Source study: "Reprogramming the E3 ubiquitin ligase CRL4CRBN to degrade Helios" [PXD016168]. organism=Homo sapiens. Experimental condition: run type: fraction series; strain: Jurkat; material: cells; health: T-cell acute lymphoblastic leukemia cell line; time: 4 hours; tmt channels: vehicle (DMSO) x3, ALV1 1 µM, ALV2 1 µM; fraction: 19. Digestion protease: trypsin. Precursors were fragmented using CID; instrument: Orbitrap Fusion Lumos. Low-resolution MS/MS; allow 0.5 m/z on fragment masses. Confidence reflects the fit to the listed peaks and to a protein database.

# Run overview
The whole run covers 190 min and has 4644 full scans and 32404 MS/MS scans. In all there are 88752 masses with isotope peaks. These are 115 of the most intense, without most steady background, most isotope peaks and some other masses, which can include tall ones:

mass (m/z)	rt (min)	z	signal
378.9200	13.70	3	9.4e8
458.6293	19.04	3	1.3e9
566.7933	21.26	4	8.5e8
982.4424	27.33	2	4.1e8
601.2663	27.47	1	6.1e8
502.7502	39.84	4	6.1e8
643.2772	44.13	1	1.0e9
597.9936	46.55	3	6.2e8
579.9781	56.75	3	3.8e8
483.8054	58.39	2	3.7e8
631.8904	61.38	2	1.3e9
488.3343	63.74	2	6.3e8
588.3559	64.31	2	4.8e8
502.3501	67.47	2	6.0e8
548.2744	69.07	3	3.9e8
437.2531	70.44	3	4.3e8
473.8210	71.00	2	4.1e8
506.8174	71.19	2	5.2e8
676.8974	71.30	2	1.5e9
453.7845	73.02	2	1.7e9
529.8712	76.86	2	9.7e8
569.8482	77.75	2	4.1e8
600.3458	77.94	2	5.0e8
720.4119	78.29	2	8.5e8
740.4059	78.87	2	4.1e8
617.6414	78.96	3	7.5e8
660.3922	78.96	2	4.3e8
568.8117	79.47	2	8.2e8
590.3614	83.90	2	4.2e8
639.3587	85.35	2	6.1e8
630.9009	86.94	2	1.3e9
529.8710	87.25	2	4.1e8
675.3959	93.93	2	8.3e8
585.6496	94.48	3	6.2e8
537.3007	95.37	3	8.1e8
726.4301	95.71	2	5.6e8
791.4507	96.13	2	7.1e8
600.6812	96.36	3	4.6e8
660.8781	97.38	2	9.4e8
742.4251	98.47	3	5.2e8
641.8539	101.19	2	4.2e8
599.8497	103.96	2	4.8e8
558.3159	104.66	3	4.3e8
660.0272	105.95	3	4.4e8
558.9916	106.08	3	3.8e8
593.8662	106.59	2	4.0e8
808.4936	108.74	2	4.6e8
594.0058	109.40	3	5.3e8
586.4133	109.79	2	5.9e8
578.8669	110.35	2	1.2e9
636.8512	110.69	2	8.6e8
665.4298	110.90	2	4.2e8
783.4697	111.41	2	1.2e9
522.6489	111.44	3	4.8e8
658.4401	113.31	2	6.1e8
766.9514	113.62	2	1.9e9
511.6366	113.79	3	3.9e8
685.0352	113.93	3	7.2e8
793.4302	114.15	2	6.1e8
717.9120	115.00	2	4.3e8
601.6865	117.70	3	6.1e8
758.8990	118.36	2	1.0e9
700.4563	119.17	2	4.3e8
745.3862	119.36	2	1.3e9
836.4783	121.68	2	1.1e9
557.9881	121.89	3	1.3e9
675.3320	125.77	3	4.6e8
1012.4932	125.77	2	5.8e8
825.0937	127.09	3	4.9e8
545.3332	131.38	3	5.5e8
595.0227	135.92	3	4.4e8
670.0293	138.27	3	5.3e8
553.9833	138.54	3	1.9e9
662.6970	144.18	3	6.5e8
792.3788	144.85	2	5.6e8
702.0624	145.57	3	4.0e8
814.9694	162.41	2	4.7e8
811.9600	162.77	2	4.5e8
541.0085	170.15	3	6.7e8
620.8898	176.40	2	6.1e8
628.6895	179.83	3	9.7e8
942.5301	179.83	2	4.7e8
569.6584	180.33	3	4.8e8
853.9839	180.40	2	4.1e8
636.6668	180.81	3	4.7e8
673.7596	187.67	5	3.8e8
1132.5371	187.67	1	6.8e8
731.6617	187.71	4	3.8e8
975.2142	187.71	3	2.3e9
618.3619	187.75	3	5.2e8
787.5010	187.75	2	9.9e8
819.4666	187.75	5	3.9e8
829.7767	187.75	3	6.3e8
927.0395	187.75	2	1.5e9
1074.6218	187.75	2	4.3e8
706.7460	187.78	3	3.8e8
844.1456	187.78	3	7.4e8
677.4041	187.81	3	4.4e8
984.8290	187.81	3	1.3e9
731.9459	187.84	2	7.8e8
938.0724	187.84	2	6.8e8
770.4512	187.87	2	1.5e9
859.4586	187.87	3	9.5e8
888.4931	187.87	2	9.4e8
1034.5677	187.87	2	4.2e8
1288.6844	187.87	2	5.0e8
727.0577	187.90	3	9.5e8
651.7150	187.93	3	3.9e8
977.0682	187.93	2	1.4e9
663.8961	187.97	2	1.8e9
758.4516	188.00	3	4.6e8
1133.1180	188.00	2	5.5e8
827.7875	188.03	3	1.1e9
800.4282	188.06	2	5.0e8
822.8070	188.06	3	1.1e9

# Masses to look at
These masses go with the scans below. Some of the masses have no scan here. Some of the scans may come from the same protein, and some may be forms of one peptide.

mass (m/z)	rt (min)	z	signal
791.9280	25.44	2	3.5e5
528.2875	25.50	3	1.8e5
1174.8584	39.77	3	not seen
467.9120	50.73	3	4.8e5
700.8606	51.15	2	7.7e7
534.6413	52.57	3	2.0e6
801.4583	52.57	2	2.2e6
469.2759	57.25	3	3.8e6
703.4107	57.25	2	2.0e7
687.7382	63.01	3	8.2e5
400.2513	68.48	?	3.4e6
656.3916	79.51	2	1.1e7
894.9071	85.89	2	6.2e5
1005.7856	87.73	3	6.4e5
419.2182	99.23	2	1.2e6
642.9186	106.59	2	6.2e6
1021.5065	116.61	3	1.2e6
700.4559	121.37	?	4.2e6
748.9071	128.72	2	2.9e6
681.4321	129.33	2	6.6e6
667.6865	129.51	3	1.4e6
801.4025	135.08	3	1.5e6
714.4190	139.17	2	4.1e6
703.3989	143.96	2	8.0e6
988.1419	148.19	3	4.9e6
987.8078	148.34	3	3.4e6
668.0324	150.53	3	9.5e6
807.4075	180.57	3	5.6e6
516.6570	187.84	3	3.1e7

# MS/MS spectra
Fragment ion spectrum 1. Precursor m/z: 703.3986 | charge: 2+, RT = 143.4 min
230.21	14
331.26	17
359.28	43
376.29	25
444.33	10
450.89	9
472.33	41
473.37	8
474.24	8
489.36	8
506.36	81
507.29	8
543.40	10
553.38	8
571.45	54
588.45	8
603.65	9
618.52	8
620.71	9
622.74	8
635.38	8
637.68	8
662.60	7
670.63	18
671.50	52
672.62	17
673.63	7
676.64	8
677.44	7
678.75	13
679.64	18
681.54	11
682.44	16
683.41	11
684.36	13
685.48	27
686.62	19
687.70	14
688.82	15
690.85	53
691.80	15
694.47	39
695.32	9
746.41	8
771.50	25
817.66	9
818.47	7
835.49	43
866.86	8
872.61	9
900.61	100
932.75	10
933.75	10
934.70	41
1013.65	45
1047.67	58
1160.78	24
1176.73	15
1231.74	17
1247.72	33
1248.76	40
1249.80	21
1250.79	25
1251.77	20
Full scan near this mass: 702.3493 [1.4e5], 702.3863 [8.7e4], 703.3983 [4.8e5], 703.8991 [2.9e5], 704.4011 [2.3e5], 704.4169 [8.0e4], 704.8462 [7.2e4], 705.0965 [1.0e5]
Leading candidate: [+229.1629]-ELVEAELFAR
Est. probability: 0.99
Protein: E3 ubiquitin-protein ligase RNF14 (RNF14, Q9UBS8)
Fragment ions: 331.26 a1, 359.28 b1, 376.29 y3-NH3, 444.33 a2, 472.33 b2, 473.37 b2 M+1, 489.36 y4-NH3, 506.36 y4, 507.29 y4 M+1, 543.40 a3, 553.38 b3-H2O, 571.45 b3, 635.38 y5, 682.44 b4-H2O, 694.47 precursor-H2O^2, 771.50 b5, 835.49 y7, 900.61 b6, 934.70 y8, 1013.65 b7, 1047.67 y9, 1160.78 b8, 1231.74 b9

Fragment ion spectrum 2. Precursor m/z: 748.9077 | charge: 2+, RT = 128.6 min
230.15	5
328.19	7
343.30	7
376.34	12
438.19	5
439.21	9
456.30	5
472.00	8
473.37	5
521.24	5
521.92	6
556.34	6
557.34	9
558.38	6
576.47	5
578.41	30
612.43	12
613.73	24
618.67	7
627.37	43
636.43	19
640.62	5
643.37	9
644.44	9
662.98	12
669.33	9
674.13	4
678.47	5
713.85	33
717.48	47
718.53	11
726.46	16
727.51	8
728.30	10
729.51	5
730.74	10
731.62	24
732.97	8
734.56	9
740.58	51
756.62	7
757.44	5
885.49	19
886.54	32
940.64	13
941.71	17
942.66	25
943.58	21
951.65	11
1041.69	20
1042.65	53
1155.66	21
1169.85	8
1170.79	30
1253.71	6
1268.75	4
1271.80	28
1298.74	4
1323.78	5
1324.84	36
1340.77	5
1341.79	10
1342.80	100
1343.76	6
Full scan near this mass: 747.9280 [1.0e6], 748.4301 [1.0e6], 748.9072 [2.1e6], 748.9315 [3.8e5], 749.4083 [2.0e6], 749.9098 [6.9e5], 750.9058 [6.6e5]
Leading candidate: [+229.1629]-IWNLEGVQTAH
Est. probability: 0.99
Protein: Nucleoporin Nup37 (NUP37, Q8NFH4)
Fragment ions: 328.19 y3, 343.30 b1, 438.19 y4-H2O, 439.21 y4-NH3, 456.30 y4, 612.43 y6, 643.37 b3, 756.62 b4, 885.49 b5, 942.66 b6, 1041.69 b7, 1169.85 b8, 1253.71 b9-NH3, 1323.78 b10-H2O, 1324.84 b10-NH3, 1341.79 b10

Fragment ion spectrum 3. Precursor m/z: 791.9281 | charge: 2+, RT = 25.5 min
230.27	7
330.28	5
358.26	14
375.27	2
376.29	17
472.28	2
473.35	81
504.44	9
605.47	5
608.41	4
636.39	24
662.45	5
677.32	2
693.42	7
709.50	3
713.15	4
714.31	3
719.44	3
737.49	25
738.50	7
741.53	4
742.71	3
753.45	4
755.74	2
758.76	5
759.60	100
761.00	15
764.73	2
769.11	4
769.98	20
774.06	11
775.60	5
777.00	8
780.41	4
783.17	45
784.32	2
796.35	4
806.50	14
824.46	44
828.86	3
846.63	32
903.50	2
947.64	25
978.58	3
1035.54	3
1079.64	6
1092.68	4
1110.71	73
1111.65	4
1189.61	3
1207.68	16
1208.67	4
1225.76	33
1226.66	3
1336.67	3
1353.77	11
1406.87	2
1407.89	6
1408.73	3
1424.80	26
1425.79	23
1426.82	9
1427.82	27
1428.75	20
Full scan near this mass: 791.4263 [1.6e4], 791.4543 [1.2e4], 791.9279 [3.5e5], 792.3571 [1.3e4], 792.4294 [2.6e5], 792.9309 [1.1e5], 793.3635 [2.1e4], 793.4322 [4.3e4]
Leading candidate: [+229.1629]-QDYTSPGTQK[+229.1629]
Est. probability: 0.99
Protein: Transcription initiation factor TFIID subunit 2 (TAF2, Q6P1X5)
Fragment ions: 330.28 a1, 358.26 b1, 376.29 y1, 473.35 b2, 504.44 y2, 605.47 y3, 608.41 a3, 636.39 b3, 662.45 y4, 709.50 a4, 719.44 b4-H2O, 737.49 b4, 738.50 b4 M+1, 741.53 y5-H2O, 759.60 y5, 783.17 precursor-H2O^2, 806.50 b5-H2O, 824.46 b5, 846.63 y6, 903.50 b6-H2O, 947.64 y7, 978.58 b7, 1079.64 b8, 1092.68 y8-H2O, 1110.71 y8, 1111.65 y8 M+1, 1189.61 b9-H2O, 1207.68 b9, 1225.76 y9, 1226.66 y9 M+1

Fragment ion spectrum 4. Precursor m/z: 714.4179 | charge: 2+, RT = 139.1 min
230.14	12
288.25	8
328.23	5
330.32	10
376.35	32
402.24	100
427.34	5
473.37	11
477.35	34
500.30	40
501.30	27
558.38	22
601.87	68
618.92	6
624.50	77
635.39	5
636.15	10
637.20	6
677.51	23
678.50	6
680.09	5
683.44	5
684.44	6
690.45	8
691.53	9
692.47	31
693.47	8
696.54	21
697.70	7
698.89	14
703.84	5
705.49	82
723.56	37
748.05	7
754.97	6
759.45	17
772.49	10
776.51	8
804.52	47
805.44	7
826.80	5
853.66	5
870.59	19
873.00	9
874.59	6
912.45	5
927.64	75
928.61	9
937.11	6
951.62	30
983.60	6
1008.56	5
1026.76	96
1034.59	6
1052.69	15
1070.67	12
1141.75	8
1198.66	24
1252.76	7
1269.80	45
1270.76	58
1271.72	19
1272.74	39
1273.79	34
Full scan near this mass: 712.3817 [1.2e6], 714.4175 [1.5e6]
Leading candidate: [+229.1629]-GN[+0.9840]VGFVFTK[+229.1629]
Est. probability: 0.98
Protein: Large ribosomal subunit protein uL10 (RPLP0, P05388) (or a close relative)
Fragment ions: 376.35 y1, 402.24 b2, 473.37 a3, 477.35 y2, 558.38 b4, 624.50 y3, 723.56 y4, 776.51 a6, 804.52 b6, 805.44 b6 M+1, 853.66 y5-NH3, 870.59 y5, 927.64 y6, 928.61 y6 M+1, 951.62 b7, 1026.76 y7, 1034.59 b8-H2O, 1052.69 b8, 1141.75 y8

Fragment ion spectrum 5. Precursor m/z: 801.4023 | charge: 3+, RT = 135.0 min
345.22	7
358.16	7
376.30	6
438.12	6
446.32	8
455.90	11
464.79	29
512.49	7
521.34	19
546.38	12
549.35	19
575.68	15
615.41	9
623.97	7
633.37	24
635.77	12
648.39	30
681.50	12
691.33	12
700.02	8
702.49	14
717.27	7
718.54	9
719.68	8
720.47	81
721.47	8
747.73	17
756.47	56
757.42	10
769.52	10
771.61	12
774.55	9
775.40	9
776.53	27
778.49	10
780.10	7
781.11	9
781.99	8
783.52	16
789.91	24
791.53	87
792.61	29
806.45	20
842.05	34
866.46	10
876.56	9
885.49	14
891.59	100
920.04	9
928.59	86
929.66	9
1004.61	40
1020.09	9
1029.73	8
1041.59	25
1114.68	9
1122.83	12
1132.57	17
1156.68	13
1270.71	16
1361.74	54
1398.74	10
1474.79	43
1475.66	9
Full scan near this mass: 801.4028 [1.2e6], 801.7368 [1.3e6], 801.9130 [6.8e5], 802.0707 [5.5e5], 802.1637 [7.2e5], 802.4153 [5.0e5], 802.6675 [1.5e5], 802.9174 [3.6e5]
Leading candidate: [+229.1629]-DGFVQDIQNDIHASSSLNGR
Est. probability: 0.99
Protein: Acyl-CoA-binding domain-containing protein 5 (ACBD5, Q5T8D3)
Fragment ions: 345.22 b1, 464.79 y9^2, 512.49 y10-H2O^2, 521.34 a3 or y10^2, 546.38 y5, 549.35 b3, 615.41 y6-H2O, 623.97 b9^2, 633.37 y6, 635.77 y12^2, 648.39 b4, 681.50 b10^2, 700.02 y13^2, 702.49 y7-H2O, 720.47 y7, 721.47 y7 M+1, 756.47 y14^2, 776.53 b5, 791.53 y8, 792.61 y8 M+1, 806.45 b12^2, 842.05 b13^2, 876.56 b14-H2O^2, 885.49 b14^2, 891.59 b6, 920.04 b15-H2O^2, 928.59 y9, 929.66 y9 M+1, 1004.61 b7, 1020.09 b17-H2O^2, 1029.73 y19^2, 1041.59 y10, 1114.68 b8-H2O or b19^2, 1132.57 b8, 1156.68 y11, 1270.71 y12, 1361.74 b10, 1398.74 y13, 1474.79 b11, 1475.66 b11 M+1

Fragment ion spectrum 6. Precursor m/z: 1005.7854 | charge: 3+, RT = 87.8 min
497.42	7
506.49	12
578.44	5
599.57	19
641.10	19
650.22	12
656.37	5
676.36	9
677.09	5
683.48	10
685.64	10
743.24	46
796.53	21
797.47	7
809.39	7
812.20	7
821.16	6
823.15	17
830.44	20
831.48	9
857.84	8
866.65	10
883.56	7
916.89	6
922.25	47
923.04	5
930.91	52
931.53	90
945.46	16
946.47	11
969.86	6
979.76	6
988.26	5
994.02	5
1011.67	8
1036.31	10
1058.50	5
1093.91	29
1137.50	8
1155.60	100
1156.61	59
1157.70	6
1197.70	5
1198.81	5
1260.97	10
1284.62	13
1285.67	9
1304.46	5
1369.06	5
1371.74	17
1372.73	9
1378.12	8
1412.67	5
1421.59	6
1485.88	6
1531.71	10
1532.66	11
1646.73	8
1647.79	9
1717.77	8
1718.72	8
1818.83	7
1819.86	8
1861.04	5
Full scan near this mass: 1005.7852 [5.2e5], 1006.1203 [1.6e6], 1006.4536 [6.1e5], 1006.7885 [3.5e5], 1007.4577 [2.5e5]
Leading candidate: [+229.1629]-TQSHISQWTADC[+57.0215]SEPLDSSC[+57.0215]SFSR
Est. probability: 0.99
Protein: CBP80/20-dependent translation initiation factor (CTIF, O43310)
Fragment ions: 506.49 b7^2, 578.44 y10^2, 599.57 b8^2, 641.10 b9-H2O^2, 650.22 b9^2, 656.37 y5, 683.48 b4, 685.64 b10^2, 743.24 b11^2 or y6, 796.53 b5, 797.47 b5 M+1, 823.15 b12^2, 830.44 y7, 831.48 y7 M+1, 866.65 b13^2, 883.56 b6, 922.25 b14-H2O^2, 930.91 b14^2, 945.46 y8, 946.47 y8 M+1, 979.76 b15^2, 994.02 y17-H2O^2, 1011.67 b7, 1036.31 b16^2, 1058.50 y9, 1093.91 b17^2, 1155.60 y10, 1156.61 y10 M+1, 1197.70 b8, 1260.97 b20^2, 1284.62 y11, 1285.67 y11 M+1, 1371.74 y12, 1372.73 y12 M+1, 1531.71 y13, 1532.66 y13 M+1, 1646.73 y14, 1647.79 y14 M+1, 1717.77 y15, 1718.72 y15 M+1, 1818.83 y16, 1819.86 y16 M+1, 1861.04 b14

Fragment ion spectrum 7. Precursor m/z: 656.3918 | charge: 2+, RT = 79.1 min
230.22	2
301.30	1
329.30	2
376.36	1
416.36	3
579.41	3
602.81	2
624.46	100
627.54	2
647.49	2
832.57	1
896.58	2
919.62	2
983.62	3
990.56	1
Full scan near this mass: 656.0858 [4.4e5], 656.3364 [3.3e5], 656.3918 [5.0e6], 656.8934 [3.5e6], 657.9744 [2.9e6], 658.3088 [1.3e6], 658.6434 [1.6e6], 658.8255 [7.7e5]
Leading candidate: [+229.1629]-VSPM[+15.9949]LYK[+229.1629]
Est. probability: 0.90
Protein: Cullin-4A (CUL4A, Q13619)
Fragment ions: 301.30 a1, 329.30 b1, 376.36 y1, 416.36 b2, 647.49 precursor-H2O^2, 896.58 y5, 983.62 y6

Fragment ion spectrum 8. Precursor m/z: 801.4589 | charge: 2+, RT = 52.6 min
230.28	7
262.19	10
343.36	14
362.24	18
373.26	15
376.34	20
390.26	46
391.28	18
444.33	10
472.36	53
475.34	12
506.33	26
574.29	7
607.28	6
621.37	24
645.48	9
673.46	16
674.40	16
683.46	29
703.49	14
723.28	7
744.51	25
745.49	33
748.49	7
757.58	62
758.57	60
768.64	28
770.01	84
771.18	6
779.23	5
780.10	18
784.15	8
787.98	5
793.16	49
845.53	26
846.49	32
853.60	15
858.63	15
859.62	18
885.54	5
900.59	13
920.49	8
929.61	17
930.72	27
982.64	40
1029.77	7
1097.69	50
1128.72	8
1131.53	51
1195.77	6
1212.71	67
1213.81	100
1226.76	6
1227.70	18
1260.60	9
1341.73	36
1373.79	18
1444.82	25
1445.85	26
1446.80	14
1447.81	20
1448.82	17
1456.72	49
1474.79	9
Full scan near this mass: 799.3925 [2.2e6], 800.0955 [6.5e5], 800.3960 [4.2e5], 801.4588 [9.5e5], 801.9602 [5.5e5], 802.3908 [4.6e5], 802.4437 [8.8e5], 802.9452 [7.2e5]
Leading candidate: [+229.1629]-C[+57.0215]PSVATPGQVK[+229.1629]
Est. probability: 0.99
Protein: E3 ubiquitin-protein ligase RNF14 (RNF14, Q9UBS8)
Fragment ions: 362.24 a1, 376.34 y1, 390.26 b1, 475.34 y2, 574.29 b3, 607.28 y10^2, 645.48 a4, 673.46 b4, 744.51 b5, 757.58 y5, 845.53 b6, 858.63 y6, 929.61 y7, 1195.77 y10-NH3, 1212.71 y10, 1226.76 b10

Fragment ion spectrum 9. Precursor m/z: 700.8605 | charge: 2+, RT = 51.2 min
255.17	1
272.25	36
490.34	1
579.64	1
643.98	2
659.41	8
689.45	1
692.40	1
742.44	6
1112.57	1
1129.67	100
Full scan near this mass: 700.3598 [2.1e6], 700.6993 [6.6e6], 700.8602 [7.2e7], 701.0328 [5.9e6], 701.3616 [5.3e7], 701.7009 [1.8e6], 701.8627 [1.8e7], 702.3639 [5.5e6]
Leading candidate: [+229.1629]-WQDIQNDPR
Est. probability: 0.90
Protein: Chromodomain-helicase-DNA-binding protein 4 (CHD4, Q14839) (or a close relative)
Fragment ions: 255.17 y2-NH3, 272.25 y2, 659.41 b3, 742.44 y6, 1112.57 b7-NH3, 1129.67 b7

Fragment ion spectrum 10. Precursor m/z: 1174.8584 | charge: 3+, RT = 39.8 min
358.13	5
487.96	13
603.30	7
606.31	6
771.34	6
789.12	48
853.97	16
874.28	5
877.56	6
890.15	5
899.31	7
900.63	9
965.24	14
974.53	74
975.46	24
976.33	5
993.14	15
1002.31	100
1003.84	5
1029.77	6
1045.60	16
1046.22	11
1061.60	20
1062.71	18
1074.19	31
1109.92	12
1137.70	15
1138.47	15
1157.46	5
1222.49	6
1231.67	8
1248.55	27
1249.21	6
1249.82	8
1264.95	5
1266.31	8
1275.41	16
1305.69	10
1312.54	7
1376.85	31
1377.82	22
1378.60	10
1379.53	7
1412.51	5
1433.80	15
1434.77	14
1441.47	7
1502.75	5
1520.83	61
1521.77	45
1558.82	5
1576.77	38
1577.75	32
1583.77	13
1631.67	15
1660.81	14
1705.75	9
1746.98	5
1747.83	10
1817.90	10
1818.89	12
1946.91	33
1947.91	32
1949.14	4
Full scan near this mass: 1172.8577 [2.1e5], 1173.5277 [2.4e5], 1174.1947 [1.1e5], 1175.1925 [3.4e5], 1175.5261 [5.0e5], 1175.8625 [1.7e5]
Leading candidate: [+229.1629]-QPGSTAQYDAGAGSPEAEPTDSDSPPSSSADASR
Est. probability: 0.99
Protein: Cyclin-G-associated kinase (GAK, O14976)
Fragment ions: 487.96 y10^2, 606.31 y6, 789.12 y16^2, 877.56 y9, 900.63 b17-H2O^2, 965.24 b18-H2O^2, 974.53 y10, 975.46 y10 M+1, 993.14 y20-H2O^2, 1002.31 y20^2, 1045.60 y21^2 or b8-NH3, 1061.60 y11, 1074.19 y22^2, 1109.92 y23^2, 1138.47 y24^2, 1231.67 b23^2 or b10-NH3, 1266.31 b24-H2O^2, 1275.41 b24^2, 1305.69 b11, 1312.54 y27^2, 1376.85 y28^2 or b12, 1412.51 y29^2, 1433.80 b13, 1434.77 b13 M+1, 1520.83 b14, 1521.77 b14 M+1, 1558.82 y16-H2O, 1576.77 y16, 1577.75 y16 M+1, 1631.67 b32^2, 1705.75 y17, 1746.98 b16, 1817.90 b17, 1818.89 b17 M+1, 1946.91 b18, 1947.91 b18 M+1

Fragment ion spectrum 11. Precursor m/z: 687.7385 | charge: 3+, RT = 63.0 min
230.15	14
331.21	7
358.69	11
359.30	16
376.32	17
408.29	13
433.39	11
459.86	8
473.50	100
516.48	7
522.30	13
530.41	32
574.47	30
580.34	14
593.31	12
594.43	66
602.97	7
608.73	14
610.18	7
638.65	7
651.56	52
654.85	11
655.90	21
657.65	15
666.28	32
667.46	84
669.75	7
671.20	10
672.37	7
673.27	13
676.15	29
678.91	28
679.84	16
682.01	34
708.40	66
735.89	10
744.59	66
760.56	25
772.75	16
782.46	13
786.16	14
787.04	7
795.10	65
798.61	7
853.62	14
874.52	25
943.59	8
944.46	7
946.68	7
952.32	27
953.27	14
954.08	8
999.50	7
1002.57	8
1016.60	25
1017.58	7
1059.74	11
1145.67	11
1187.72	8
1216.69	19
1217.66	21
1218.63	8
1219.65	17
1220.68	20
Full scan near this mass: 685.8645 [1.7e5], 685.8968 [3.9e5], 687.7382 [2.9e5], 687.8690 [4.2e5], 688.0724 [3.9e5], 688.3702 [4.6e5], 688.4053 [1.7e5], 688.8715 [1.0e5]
Leading candidate: [+229.1629]-K[+229.1629]EVMLQNGETPK[+229.1629]
Est. probability: 0.99
Protein: Chromodomain-helicase-DNA-binding protein 4 (CHD4, Q14839)
Fragment ions: 376.32 y1, 408.29 b3^2, 473.50 y2, 530.41 b5^2, 574.47 y3, 594.43 b6^2, 651.56 b7^2, 671.20 b8-H2O^2, 682.01 precursor-H2O^3, 744.59 b9^2, 760.56 y5, 786.16 b10-H2O^2, 795.10 b10^2, 798.61 b3-NH3, 874.52 y6, 946.68 b4, 1002.57 y7, 1059.74 b5, 1187.72 b6

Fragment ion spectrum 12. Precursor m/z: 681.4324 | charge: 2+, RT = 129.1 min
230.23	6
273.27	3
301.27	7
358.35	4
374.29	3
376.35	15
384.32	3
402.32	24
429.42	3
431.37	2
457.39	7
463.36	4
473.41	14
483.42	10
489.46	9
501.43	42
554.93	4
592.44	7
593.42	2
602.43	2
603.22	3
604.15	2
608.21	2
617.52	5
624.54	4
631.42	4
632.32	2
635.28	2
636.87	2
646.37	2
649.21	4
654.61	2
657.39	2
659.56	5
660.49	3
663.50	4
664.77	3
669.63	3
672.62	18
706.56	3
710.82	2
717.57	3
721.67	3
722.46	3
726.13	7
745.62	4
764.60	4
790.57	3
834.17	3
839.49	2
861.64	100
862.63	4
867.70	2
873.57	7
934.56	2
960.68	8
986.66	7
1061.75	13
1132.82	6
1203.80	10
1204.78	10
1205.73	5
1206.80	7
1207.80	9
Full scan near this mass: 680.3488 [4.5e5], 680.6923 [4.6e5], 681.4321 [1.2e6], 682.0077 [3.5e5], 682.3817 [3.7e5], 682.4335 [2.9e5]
Leading candidate: [+229.1629]-ATVPFQLK[+229.1629]
Est. probability: 0.99
Protein: Protein FAM117B (FAM117B, Q6P1L5)
Fragment ions: 273.27 a1, 301.27 b1, 358.35 y1-H2O, 374.29 a2, 376.35 y1, 384.32 b2-H2O, 402.32 b2, 473.41 a3, 483.42 b3-H2O, 489.46 y2, 501.43 b3, 617.52 y3, 672.62 precursor-H2O^2, 717.57 a5, 745.62 b5, 764.60 y4, 861.64 y5, 862.63 y5 M+1, 873.57 b6, 960.68 y6, 986.66 b7, 1061.75 y7

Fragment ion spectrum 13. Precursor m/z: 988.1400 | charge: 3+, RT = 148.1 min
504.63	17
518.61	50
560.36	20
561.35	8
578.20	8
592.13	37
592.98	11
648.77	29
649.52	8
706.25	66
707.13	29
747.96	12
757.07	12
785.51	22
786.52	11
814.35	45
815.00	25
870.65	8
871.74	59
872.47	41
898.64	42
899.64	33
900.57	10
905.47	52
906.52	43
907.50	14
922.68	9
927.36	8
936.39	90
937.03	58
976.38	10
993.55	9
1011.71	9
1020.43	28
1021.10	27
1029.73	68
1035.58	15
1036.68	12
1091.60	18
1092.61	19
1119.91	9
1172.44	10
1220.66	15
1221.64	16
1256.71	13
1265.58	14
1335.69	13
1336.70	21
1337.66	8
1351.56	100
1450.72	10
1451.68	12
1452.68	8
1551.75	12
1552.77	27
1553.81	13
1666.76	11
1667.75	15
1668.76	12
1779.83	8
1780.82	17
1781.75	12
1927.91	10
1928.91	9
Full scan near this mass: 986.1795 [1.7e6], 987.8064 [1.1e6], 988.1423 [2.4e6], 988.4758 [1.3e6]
Leading candidate: [+229.1629]-TQTPQ[+0.9840]LHFLDTDDEVSPTSWGDSR
Est. probability: 0.35
Alternative assignments: [+229.1629]-TQ[+0.9840]TPQLHFLDTDDEVSPTSWGDSR, probability 0.20
The site of the modification is ambiguous.
Protein: Telomerase-binding protein EST1A (SMG6, Q86US8), if the peptide is right
Fragment ions, taking the likeliest candidate: 560.36 b3, 561.35 b3 M+1, 706.25 b10^2, 757.07 b11^2, 814.35 b12^2, 871.74 b13^2, 905.47 y8, 927.36 b14-H2O^2, 936.39 b14^2, 1029.73 b16^2, 1091.60 y10, 1172.44 b19^2, 1220.66 y11, 1265.58 b20^2, 1335.69 y12, 1351.56 b22^2, 1450.72 y13, 1551.75 y14, 1666.76 y15, 1779.83 y16

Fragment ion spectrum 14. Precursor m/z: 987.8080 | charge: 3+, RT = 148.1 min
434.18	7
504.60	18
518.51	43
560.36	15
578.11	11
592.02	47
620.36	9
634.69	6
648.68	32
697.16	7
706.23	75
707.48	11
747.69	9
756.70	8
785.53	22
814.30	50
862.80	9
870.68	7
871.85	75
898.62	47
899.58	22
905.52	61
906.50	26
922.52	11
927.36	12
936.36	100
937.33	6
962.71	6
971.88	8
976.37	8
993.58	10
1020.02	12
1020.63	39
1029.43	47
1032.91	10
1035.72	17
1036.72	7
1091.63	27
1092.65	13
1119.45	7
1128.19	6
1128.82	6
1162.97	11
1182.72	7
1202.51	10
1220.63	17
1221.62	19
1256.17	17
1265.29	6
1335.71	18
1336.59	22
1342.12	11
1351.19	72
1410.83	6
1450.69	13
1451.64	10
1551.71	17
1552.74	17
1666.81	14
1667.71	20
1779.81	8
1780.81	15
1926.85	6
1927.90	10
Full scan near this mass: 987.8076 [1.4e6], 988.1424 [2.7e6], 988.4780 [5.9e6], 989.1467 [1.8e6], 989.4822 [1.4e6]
Leading candidate: [+229.1629]-TQTPQLHFLDTDDEVSPTSWGDSR
Est. probability: 0.99
Protein: Telomerase-binding protein EST1A (SMG6, Q86US8)
Fragment ions: 434.18 y4, 518.51 b7^2, 560.36 b3, 592.02 b8^2, 620.36 y5, 648.68 b9^2, 706.23 b10^2, 756.70 b11^2, 785.53 b5, 814.30 b12^2, 870.68 a6, 871.85 b13^2, 898.62 b6, 899.58 b6 M+1, 905.52 y8, 906.50 y8 M+1, 936.36 b14^2, 1020.02 b16-H2O^2, 1029.43 b16^2, 1032.91 y18^2, 1035.72 b7, 1036.72 b7 M+1, 1091.63 y10, 1092.65 y10 M+1, 1128.19 b18^2, 1182.72 b8, 1220.63 y11, 1335.71 y12, 1410.83 b10, 1450.69 y13, 1451.64 y13 M+1, 1551.71 y14, 1552.74 y14 M+1, 1666.81 y15, 1779.81 y16, 1926.85 y17

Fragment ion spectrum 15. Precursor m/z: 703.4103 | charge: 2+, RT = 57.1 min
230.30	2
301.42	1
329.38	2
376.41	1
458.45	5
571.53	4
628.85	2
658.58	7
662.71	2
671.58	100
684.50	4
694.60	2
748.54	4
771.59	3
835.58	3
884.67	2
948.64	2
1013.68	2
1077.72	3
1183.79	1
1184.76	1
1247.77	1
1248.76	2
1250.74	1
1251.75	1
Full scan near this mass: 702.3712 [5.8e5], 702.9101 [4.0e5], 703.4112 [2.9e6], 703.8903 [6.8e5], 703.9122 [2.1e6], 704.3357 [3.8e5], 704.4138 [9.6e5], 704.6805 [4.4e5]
Leading candidate: [+229.1629]-VELSPM[+15.9949]QK[+229.1629]
Est. probability: 0.99
Protein: Chromodomain-helicase-DNA-binding protein 4 (CHD4, Q14839) (or a close relative)
Fragment ions: 329.38 b1, 376.41 y1, 458.45 b2, 571.53 b3, 658.58 b4, 748.54 y4, 835.58 y5, 948.64 y6, 1013.68 b7-NH3, 1077.72 y7

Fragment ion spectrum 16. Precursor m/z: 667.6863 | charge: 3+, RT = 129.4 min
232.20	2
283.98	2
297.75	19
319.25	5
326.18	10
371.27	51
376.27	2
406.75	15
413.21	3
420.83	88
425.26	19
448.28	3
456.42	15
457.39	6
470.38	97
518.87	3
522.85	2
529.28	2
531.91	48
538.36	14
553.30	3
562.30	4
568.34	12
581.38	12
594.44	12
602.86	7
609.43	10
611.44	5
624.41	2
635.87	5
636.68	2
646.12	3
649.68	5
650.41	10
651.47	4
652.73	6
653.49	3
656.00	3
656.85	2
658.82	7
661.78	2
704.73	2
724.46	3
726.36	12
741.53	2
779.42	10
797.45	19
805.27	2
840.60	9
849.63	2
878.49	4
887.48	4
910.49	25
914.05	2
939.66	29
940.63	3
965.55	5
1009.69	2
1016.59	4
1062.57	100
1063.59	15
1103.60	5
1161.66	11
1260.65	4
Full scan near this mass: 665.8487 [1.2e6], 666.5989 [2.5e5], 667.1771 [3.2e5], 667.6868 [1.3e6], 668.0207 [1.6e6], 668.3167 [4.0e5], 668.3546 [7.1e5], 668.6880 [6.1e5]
Leading candidate: [+229.1629]-GGLHFVVPSVEGSMAER
Est. probability: 0.99
Protein: Transcription initiation factor TFIID subunit 2 (TAF2, Q6P1X5)
Fragment ions: 371.27 b5^2, 420.83 b6^2, 457.39 b3, 470.38 b7^2, 518.87 b8^2, 522.85 y10-H2O^2, 531.91 y10^2, 581.38 y11^2, 594.44 b4, 650.41 y6, 651.47 y6 M+1, 741.53 b5, 779.42 y7, 840.60 b6, 878.49 y8, 914.05 b16^2, 939.66 b7, 940.63 b7 M+1, 965.55 y9, 1062.57 y10, 1063.59 y10 M+1, 1161.66 y11, 1260.65 y12

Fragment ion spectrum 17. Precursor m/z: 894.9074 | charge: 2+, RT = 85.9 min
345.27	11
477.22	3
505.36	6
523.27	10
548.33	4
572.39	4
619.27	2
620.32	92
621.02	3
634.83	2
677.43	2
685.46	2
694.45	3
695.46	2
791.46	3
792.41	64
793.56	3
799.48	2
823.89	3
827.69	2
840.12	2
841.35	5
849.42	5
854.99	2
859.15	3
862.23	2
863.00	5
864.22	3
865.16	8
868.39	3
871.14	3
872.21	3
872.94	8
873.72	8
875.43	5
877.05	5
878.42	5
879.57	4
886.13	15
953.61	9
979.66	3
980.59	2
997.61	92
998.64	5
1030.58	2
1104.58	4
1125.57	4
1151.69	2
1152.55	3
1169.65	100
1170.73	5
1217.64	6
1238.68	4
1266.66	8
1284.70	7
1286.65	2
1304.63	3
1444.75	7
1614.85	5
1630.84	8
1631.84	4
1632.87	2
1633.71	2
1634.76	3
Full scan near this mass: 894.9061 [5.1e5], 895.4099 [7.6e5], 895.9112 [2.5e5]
Leading candidate: [+229.1629]-DC[+57.0215]N[+0.9840]GDTPNLSFYR
Est. probability: 0.99
Protein: Opioid growth factor receptor (OGFR, Q9NZT2)
Fragment ions: 345.27 b1, 505.36 b2, 572.39 y4, 620.32 b3, 677.43 b4, 685.46 y5, 792.41 b5, 793.56 b5 M+1, 799.48 y6, 875.43 b6-H2O, 886.13 precursor-H2O^2, 979.66 y8-H2O, 997.61 y8, 998.64 y8 M+1, 1104.58 b8, 1151.69 y10-H2O, 1152.55 y10-NH3, 1169.65 y10, 1170.73 y10 M+1, 1217.64 b9, 1266.66 y11-H2O, 1284.70 y11, 1286.65 b10-H2O, 1304.63 b10, 1444.75 y12, 1614.85 b12

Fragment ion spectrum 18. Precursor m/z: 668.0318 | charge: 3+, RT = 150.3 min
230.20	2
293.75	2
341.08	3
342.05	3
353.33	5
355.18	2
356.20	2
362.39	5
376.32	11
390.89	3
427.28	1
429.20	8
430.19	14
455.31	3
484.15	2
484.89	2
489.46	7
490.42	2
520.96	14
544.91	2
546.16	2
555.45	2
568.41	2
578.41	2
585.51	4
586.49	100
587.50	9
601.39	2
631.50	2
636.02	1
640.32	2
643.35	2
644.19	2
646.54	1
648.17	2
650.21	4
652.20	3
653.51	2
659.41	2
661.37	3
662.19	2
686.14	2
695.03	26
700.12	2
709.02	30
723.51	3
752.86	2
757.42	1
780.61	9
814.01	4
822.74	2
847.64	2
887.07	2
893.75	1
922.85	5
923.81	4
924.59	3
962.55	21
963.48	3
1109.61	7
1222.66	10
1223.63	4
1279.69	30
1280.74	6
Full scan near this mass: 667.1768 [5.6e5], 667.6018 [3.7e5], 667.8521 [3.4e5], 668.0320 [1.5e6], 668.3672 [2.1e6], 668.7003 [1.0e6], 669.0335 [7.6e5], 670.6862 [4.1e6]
Leading candidate: [+229.1629]-ENTSWDFLGHPLK[+229.1629]
Est. probability: 0.99
Protein: Cytochrome b5 reductase 4 (CYB5R4, Q7L1T6)
Fragment ions: 293.75 y3^2, 362.39 y4^2, 376.32 y1, 390.89 y5^2, 455.31 b2-H2O, 489.46 y2, 490.42 y2 M+1, 520.96 y7^2, 586.49 y3, 587.50 y3 M+1, 640.32 b9^2, 643.35 b4-H2O, 661.37 b4, 709.02 b10^2, 723.51 y4, 780.61 y5, 822.74 y12^2, 893.75 y6, 962.55 b6, 963.48 b6 M+1, 1109.61 b7, 1222.66 b8, 1223.63 b8 M+1, 1279.69 b9, 1280.74 b9 M+1

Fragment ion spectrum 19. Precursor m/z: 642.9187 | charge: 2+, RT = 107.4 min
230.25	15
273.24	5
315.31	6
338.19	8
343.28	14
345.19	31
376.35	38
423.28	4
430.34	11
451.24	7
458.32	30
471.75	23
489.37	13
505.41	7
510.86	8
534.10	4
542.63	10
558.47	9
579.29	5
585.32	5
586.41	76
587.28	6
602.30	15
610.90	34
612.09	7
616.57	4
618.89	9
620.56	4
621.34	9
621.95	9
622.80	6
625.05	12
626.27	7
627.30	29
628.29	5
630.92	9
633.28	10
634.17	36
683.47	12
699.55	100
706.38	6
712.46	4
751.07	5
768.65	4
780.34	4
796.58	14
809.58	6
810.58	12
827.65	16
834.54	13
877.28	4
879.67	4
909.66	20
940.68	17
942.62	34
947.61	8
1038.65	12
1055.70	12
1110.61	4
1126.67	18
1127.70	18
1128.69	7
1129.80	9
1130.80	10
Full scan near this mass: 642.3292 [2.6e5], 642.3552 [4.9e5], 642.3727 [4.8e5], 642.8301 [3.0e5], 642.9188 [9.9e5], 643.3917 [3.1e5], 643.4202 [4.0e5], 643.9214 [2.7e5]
Leading candidate: [+229.1629]-DIQPLIK[+229.1629]
Est. probability: 0.90
Alternative assignments: [+229.1629]-DLQPLLK[+229.1629], probability 0.10
These differ only by I and L, which have the same mass.
Protein: Transcription initiation factor TFIID subunit 2 (TAF2, Q6P1X5) (or a close relative)
Fragment ions, taking the likeliest candidate: 345.19 b1, 376.35 y1, 430.34 a2, 458.32 b2, 489.37 y2, 558.47 a3, 586.41 b3, 587.28 b3 M+1, 634.17 precursor-H2O^2, 683.47 b4, 699.55 y4, 796.58 b5, 809.58 y5-H2O, 810.58 y5-NH3, 827.65 y5, 909.66 b6, 940.68 y6

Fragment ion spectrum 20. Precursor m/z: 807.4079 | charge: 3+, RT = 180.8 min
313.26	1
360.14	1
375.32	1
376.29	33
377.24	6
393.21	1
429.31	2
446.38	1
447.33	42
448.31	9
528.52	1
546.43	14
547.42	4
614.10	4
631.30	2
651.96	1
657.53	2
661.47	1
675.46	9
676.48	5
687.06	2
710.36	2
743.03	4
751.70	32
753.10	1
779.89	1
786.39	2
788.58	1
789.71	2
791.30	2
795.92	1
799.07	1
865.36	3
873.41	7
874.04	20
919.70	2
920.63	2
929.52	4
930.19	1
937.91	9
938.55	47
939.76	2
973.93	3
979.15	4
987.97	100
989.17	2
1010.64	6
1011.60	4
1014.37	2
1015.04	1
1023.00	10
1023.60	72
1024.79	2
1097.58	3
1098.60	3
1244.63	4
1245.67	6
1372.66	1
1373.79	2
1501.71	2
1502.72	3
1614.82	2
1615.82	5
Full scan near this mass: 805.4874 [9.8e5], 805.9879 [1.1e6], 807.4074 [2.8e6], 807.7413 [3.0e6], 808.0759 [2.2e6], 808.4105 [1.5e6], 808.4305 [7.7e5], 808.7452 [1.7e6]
Leading candidate: [+229.1629]-YTSEDNASFQEIMEVAK[+229.1629]
Est. probability: 0.99
Protein: Splicing factor ESS-2 homolog (ESS2, Q96DF8)
Fragment ions: 376.29 y1, 377.24 y1 M+1, 447.33 y2, 448.31 y2 M+1, 546.43 y3, 547.42 y3 M+1, 675.46 y4, 676.48 y4 M+1, 751.70 b11^2, 873.41 b13^2, 937.91 b14^2, 1010.64 b7, 1011.60 b7 M+1, 1023.00 b16^2, 1097.58 b8, 1244.63 b9, 1372.66 b10, 1501.71 b11, 1614.82 b12

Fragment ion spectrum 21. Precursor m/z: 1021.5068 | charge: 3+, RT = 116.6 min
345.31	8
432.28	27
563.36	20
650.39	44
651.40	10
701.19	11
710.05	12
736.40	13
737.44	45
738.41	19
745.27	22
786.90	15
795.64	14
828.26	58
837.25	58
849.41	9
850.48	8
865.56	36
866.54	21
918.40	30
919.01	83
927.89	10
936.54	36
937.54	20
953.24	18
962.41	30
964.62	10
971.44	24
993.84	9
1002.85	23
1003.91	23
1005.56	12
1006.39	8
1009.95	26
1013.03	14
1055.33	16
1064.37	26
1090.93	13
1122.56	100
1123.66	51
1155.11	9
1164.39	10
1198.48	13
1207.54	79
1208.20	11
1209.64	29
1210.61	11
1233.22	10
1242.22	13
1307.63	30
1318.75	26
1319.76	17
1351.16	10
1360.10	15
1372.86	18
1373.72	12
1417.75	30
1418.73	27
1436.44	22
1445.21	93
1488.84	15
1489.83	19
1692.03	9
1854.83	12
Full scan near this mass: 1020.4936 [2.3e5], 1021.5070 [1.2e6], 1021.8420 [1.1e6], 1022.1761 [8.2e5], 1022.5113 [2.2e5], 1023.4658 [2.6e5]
Leading candidate: [+229.1629]-QGYSANNGTPVVATTYSVSAQSSMSGIR
Est. probability: 0.99
Protein: Diphosphoinositol polyphosphate phosphohydrolase 1 (NUDT3, O95989)
Fragment ions: 345.31 y3, 432.28 y4, 563.36 y5, 650.39 y6, 651.40 y6 M+1, 736.40 b5, 737.44 y7, 738.41 y7 M+1, 795.64 b14^2, 837.25 b15-H2O^2, 850.48 b6, 865.56 y8, 866.54 y8 M+1, 918.40 y9-H2O or b16-H2O^2, 927.89 b16^2, 936.54 y9, 937.54 y9 M+1, 964.62 b7, 971.44 y19^2 or b17^2, 1005.56 y10-H2O, 1006.39 y10-H2O M+1, 1064.37 b19^2, 1122.56 y11 or b9, 1164.39 y23^2, 1207.54 b22^2, 1209.64 y12, 1210.61 y12 M+1, 1318.75 b11, 1319.76 b11 M+1, 1360.10 b25^2, 1417.75 b12, 1418.73 b12 M+1, 1488.84 b13

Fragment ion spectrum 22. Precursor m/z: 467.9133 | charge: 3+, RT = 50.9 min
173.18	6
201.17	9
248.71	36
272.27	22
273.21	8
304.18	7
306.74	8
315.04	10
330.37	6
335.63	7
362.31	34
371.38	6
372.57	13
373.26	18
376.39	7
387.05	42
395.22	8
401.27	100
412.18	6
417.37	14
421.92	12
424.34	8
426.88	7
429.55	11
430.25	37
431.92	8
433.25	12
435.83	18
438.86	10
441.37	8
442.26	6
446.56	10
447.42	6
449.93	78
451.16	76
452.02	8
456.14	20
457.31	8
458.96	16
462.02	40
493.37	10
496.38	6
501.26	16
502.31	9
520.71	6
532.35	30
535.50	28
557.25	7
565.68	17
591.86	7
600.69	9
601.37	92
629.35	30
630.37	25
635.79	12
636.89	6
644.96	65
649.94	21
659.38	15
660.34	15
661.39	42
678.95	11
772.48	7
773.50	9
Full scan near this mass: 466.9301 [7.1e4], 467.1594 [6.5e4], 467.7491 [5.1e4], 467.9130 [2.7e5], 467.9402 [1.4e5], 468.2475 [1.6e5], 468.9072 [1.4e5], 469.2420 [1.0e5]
Leading candidate: [+229.1629]-WQDIQNDPR isolated at M+1
Est. probability: 0.50
Protein: Chromodomain-helicase-DNA-binding protein 4 (CHD4, Q14839) (or a close relative), if the peptide is right
Fragment ions: 272.27 y2, 387.05 b4^2, 429.55 y7^2, 493.37 y8^2, 501.26 y4, 629.35 y5, 659.38 b3, 772.48 b4

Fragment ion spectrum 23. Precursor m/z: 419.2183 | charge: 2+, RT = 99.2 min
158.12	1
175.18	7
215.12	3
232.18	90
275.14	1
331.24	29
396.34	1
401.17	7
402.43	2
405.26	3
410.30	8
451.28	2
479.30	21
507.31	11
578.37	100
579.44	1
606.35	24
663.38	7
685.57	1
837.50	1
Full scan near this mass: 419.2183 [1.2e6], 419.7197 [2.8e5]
Leading candidate: [+42.0106]-M[+15.9949]LGFVGR
Est. probability: 0.60
Protein: ATP synthase F(1) complex subunit beta, mitochondrial (ATP5F1B, P06576), if the peptide is right
Fragment ions: 158.12 y1-NH3, 175.18 y1, 215.12 y2-NH3, 232.18 y2, 331.24 y3, 410.30 precursor-H2O^2, 479.30 a4, 507.31 b4, 578.37 a5, 606.35 b5, 663.38 b6

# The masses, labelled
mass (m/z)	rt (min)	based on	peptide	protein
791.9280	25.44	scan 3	[+229.1629]-QDYTSPGTQK[+229.1629]	TAF2
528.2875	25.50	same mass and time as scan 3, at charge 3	[+229.1629]-QDYTSPGTQK[+229.1629]	TAF2
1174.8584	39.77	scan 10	[+229.1629]-QPGSTAQYDAGAGSPEAEPTDSDSPPSSSADASR	GAK
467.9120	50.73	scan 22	[+229.1629]-WQDIQNDPR isolated at M+1 (uncertain)	CHD4 (or a close relative), if the peptide is right
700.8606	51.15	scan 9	[+229.1629]-WQDIQNDPR	CHD4 (or a close relative)
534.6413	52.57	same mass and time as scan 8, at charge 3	[+229.1629]-C[+57.0215]PSVATPGQVK[+229.1629]	RNF14
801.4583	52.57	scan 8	[+229.1629]-C[+57.0215]PSVATPGQVK[+229.1629]	RNF14
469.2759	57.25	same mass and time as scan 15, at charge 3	[+229.1629]-VELSPM[+15.9949]QK[+229.1629]	CHD4 (or a close relative)
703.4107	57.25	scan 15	[+229.1629]-VELSPM[+15.9949]QK[+229.1629]	CHD4 (or a close relative)
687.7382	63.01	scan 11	[+229.1629]-K[+229.1629]EVMLQNGETPK[+229.1629]	CHD4
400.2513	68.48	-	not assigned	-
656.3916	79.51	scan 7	[+229.1629]-VSPM[+15.9949]LYK[+229.1629]	CUL4A
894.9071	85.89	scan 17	[+229.1629]-DC[+57.0215]N[+0.9840]GDTPNLSFYR	OGFR
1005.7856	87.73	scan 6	[+229.1629]-TQSHISQWTADC[+57.0215]SEPLDSSC[+57.0215]SFSR	CTIF
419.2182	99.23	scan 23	[+42.0106]-M[+15.9949]LGFVGR (uncertain)	ATP5F1B, if the peptide is right
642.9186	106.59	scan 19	[+229.1629]-DIQPLIK[+229.1629]	TAF2 (or a close relative)
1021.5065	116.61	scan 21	[+229.1629]-QGYSANNGTPVVATTYSVSAQSSMSGIR	NUDT3
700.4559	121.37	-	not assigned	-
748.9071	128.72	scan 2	[+229.1629]-IWNLEGVQTAH	NUP37
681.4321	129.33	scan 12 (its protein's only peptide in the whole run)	[+229.1629]-ATVPFQLK[+229.1629]	FAM117B (rests on one peptide)
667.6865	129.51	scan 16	[+229.1629]-GGLHFVVPSVEGSMAER	TAF2
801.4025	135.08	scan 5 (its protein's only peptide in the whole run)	[+229.1629]-DGFVQDIQNDIHASSSLNGR	ACBD5 (rests on one peptide)
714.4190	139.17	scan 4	[+229.1629]-GN[+0.9840]VGFVFTK[+229.1629]	RPLP0 (or a close relative)
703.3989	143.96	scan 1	[+229.1629]-ELVEAELFAR	RNF14
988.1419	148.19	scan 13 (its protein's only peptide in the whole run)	[+229.1629]-TQTPQ[+0.9840]LHFLDTDDEVSPTSWGDSR (only a guess)	SMG6, if the peptide is right (rests on one peptide)
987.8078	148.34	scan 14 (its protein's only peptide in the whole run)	[+229.1629]-TQTPQLHFLDTDDEVSPTSWGDSR	SMG6 (rests on one peptide)
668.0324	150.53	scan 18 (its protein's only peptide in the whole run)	[+229.1629]-ENTSWDFLGHPLK[+229.1629]	CYB5R4 (rests on one peptide)
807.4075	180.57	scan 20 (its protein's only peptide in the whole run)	[+229.1629]-YTSEDNASFQEIMEVAK[+229.1629]	ESS2 (rests on one peptide)
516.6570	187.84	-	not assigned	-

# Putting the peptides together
- Scans 1 and 8: 2 peptides of E3 ubiquitin-protein ligase RNF14 (RNF14, Q9UBS8). These scans cover residues 270-290 of its 474 residues.
- Scans 3, 16 and 19: 3 peptides of Transcription initiation factor TFIID subunit 2 (TAF2, Q6P1X5). These scans cover residues 157-173, 514-520 and 550-559 of its 1199 residues. 1 of the peptides could also come from a close relative.
- Scans 9, 11 and 15: 3 peptides of Chromodomain-helicase-DNA-binding protein 4 (CHD4, Q14839). These scans cover residues 976-983, 1670-1681 and 1749-1757 of its 1912 residues. 2 of the peptides could also come from a close relative. Scan 22 may belong here too.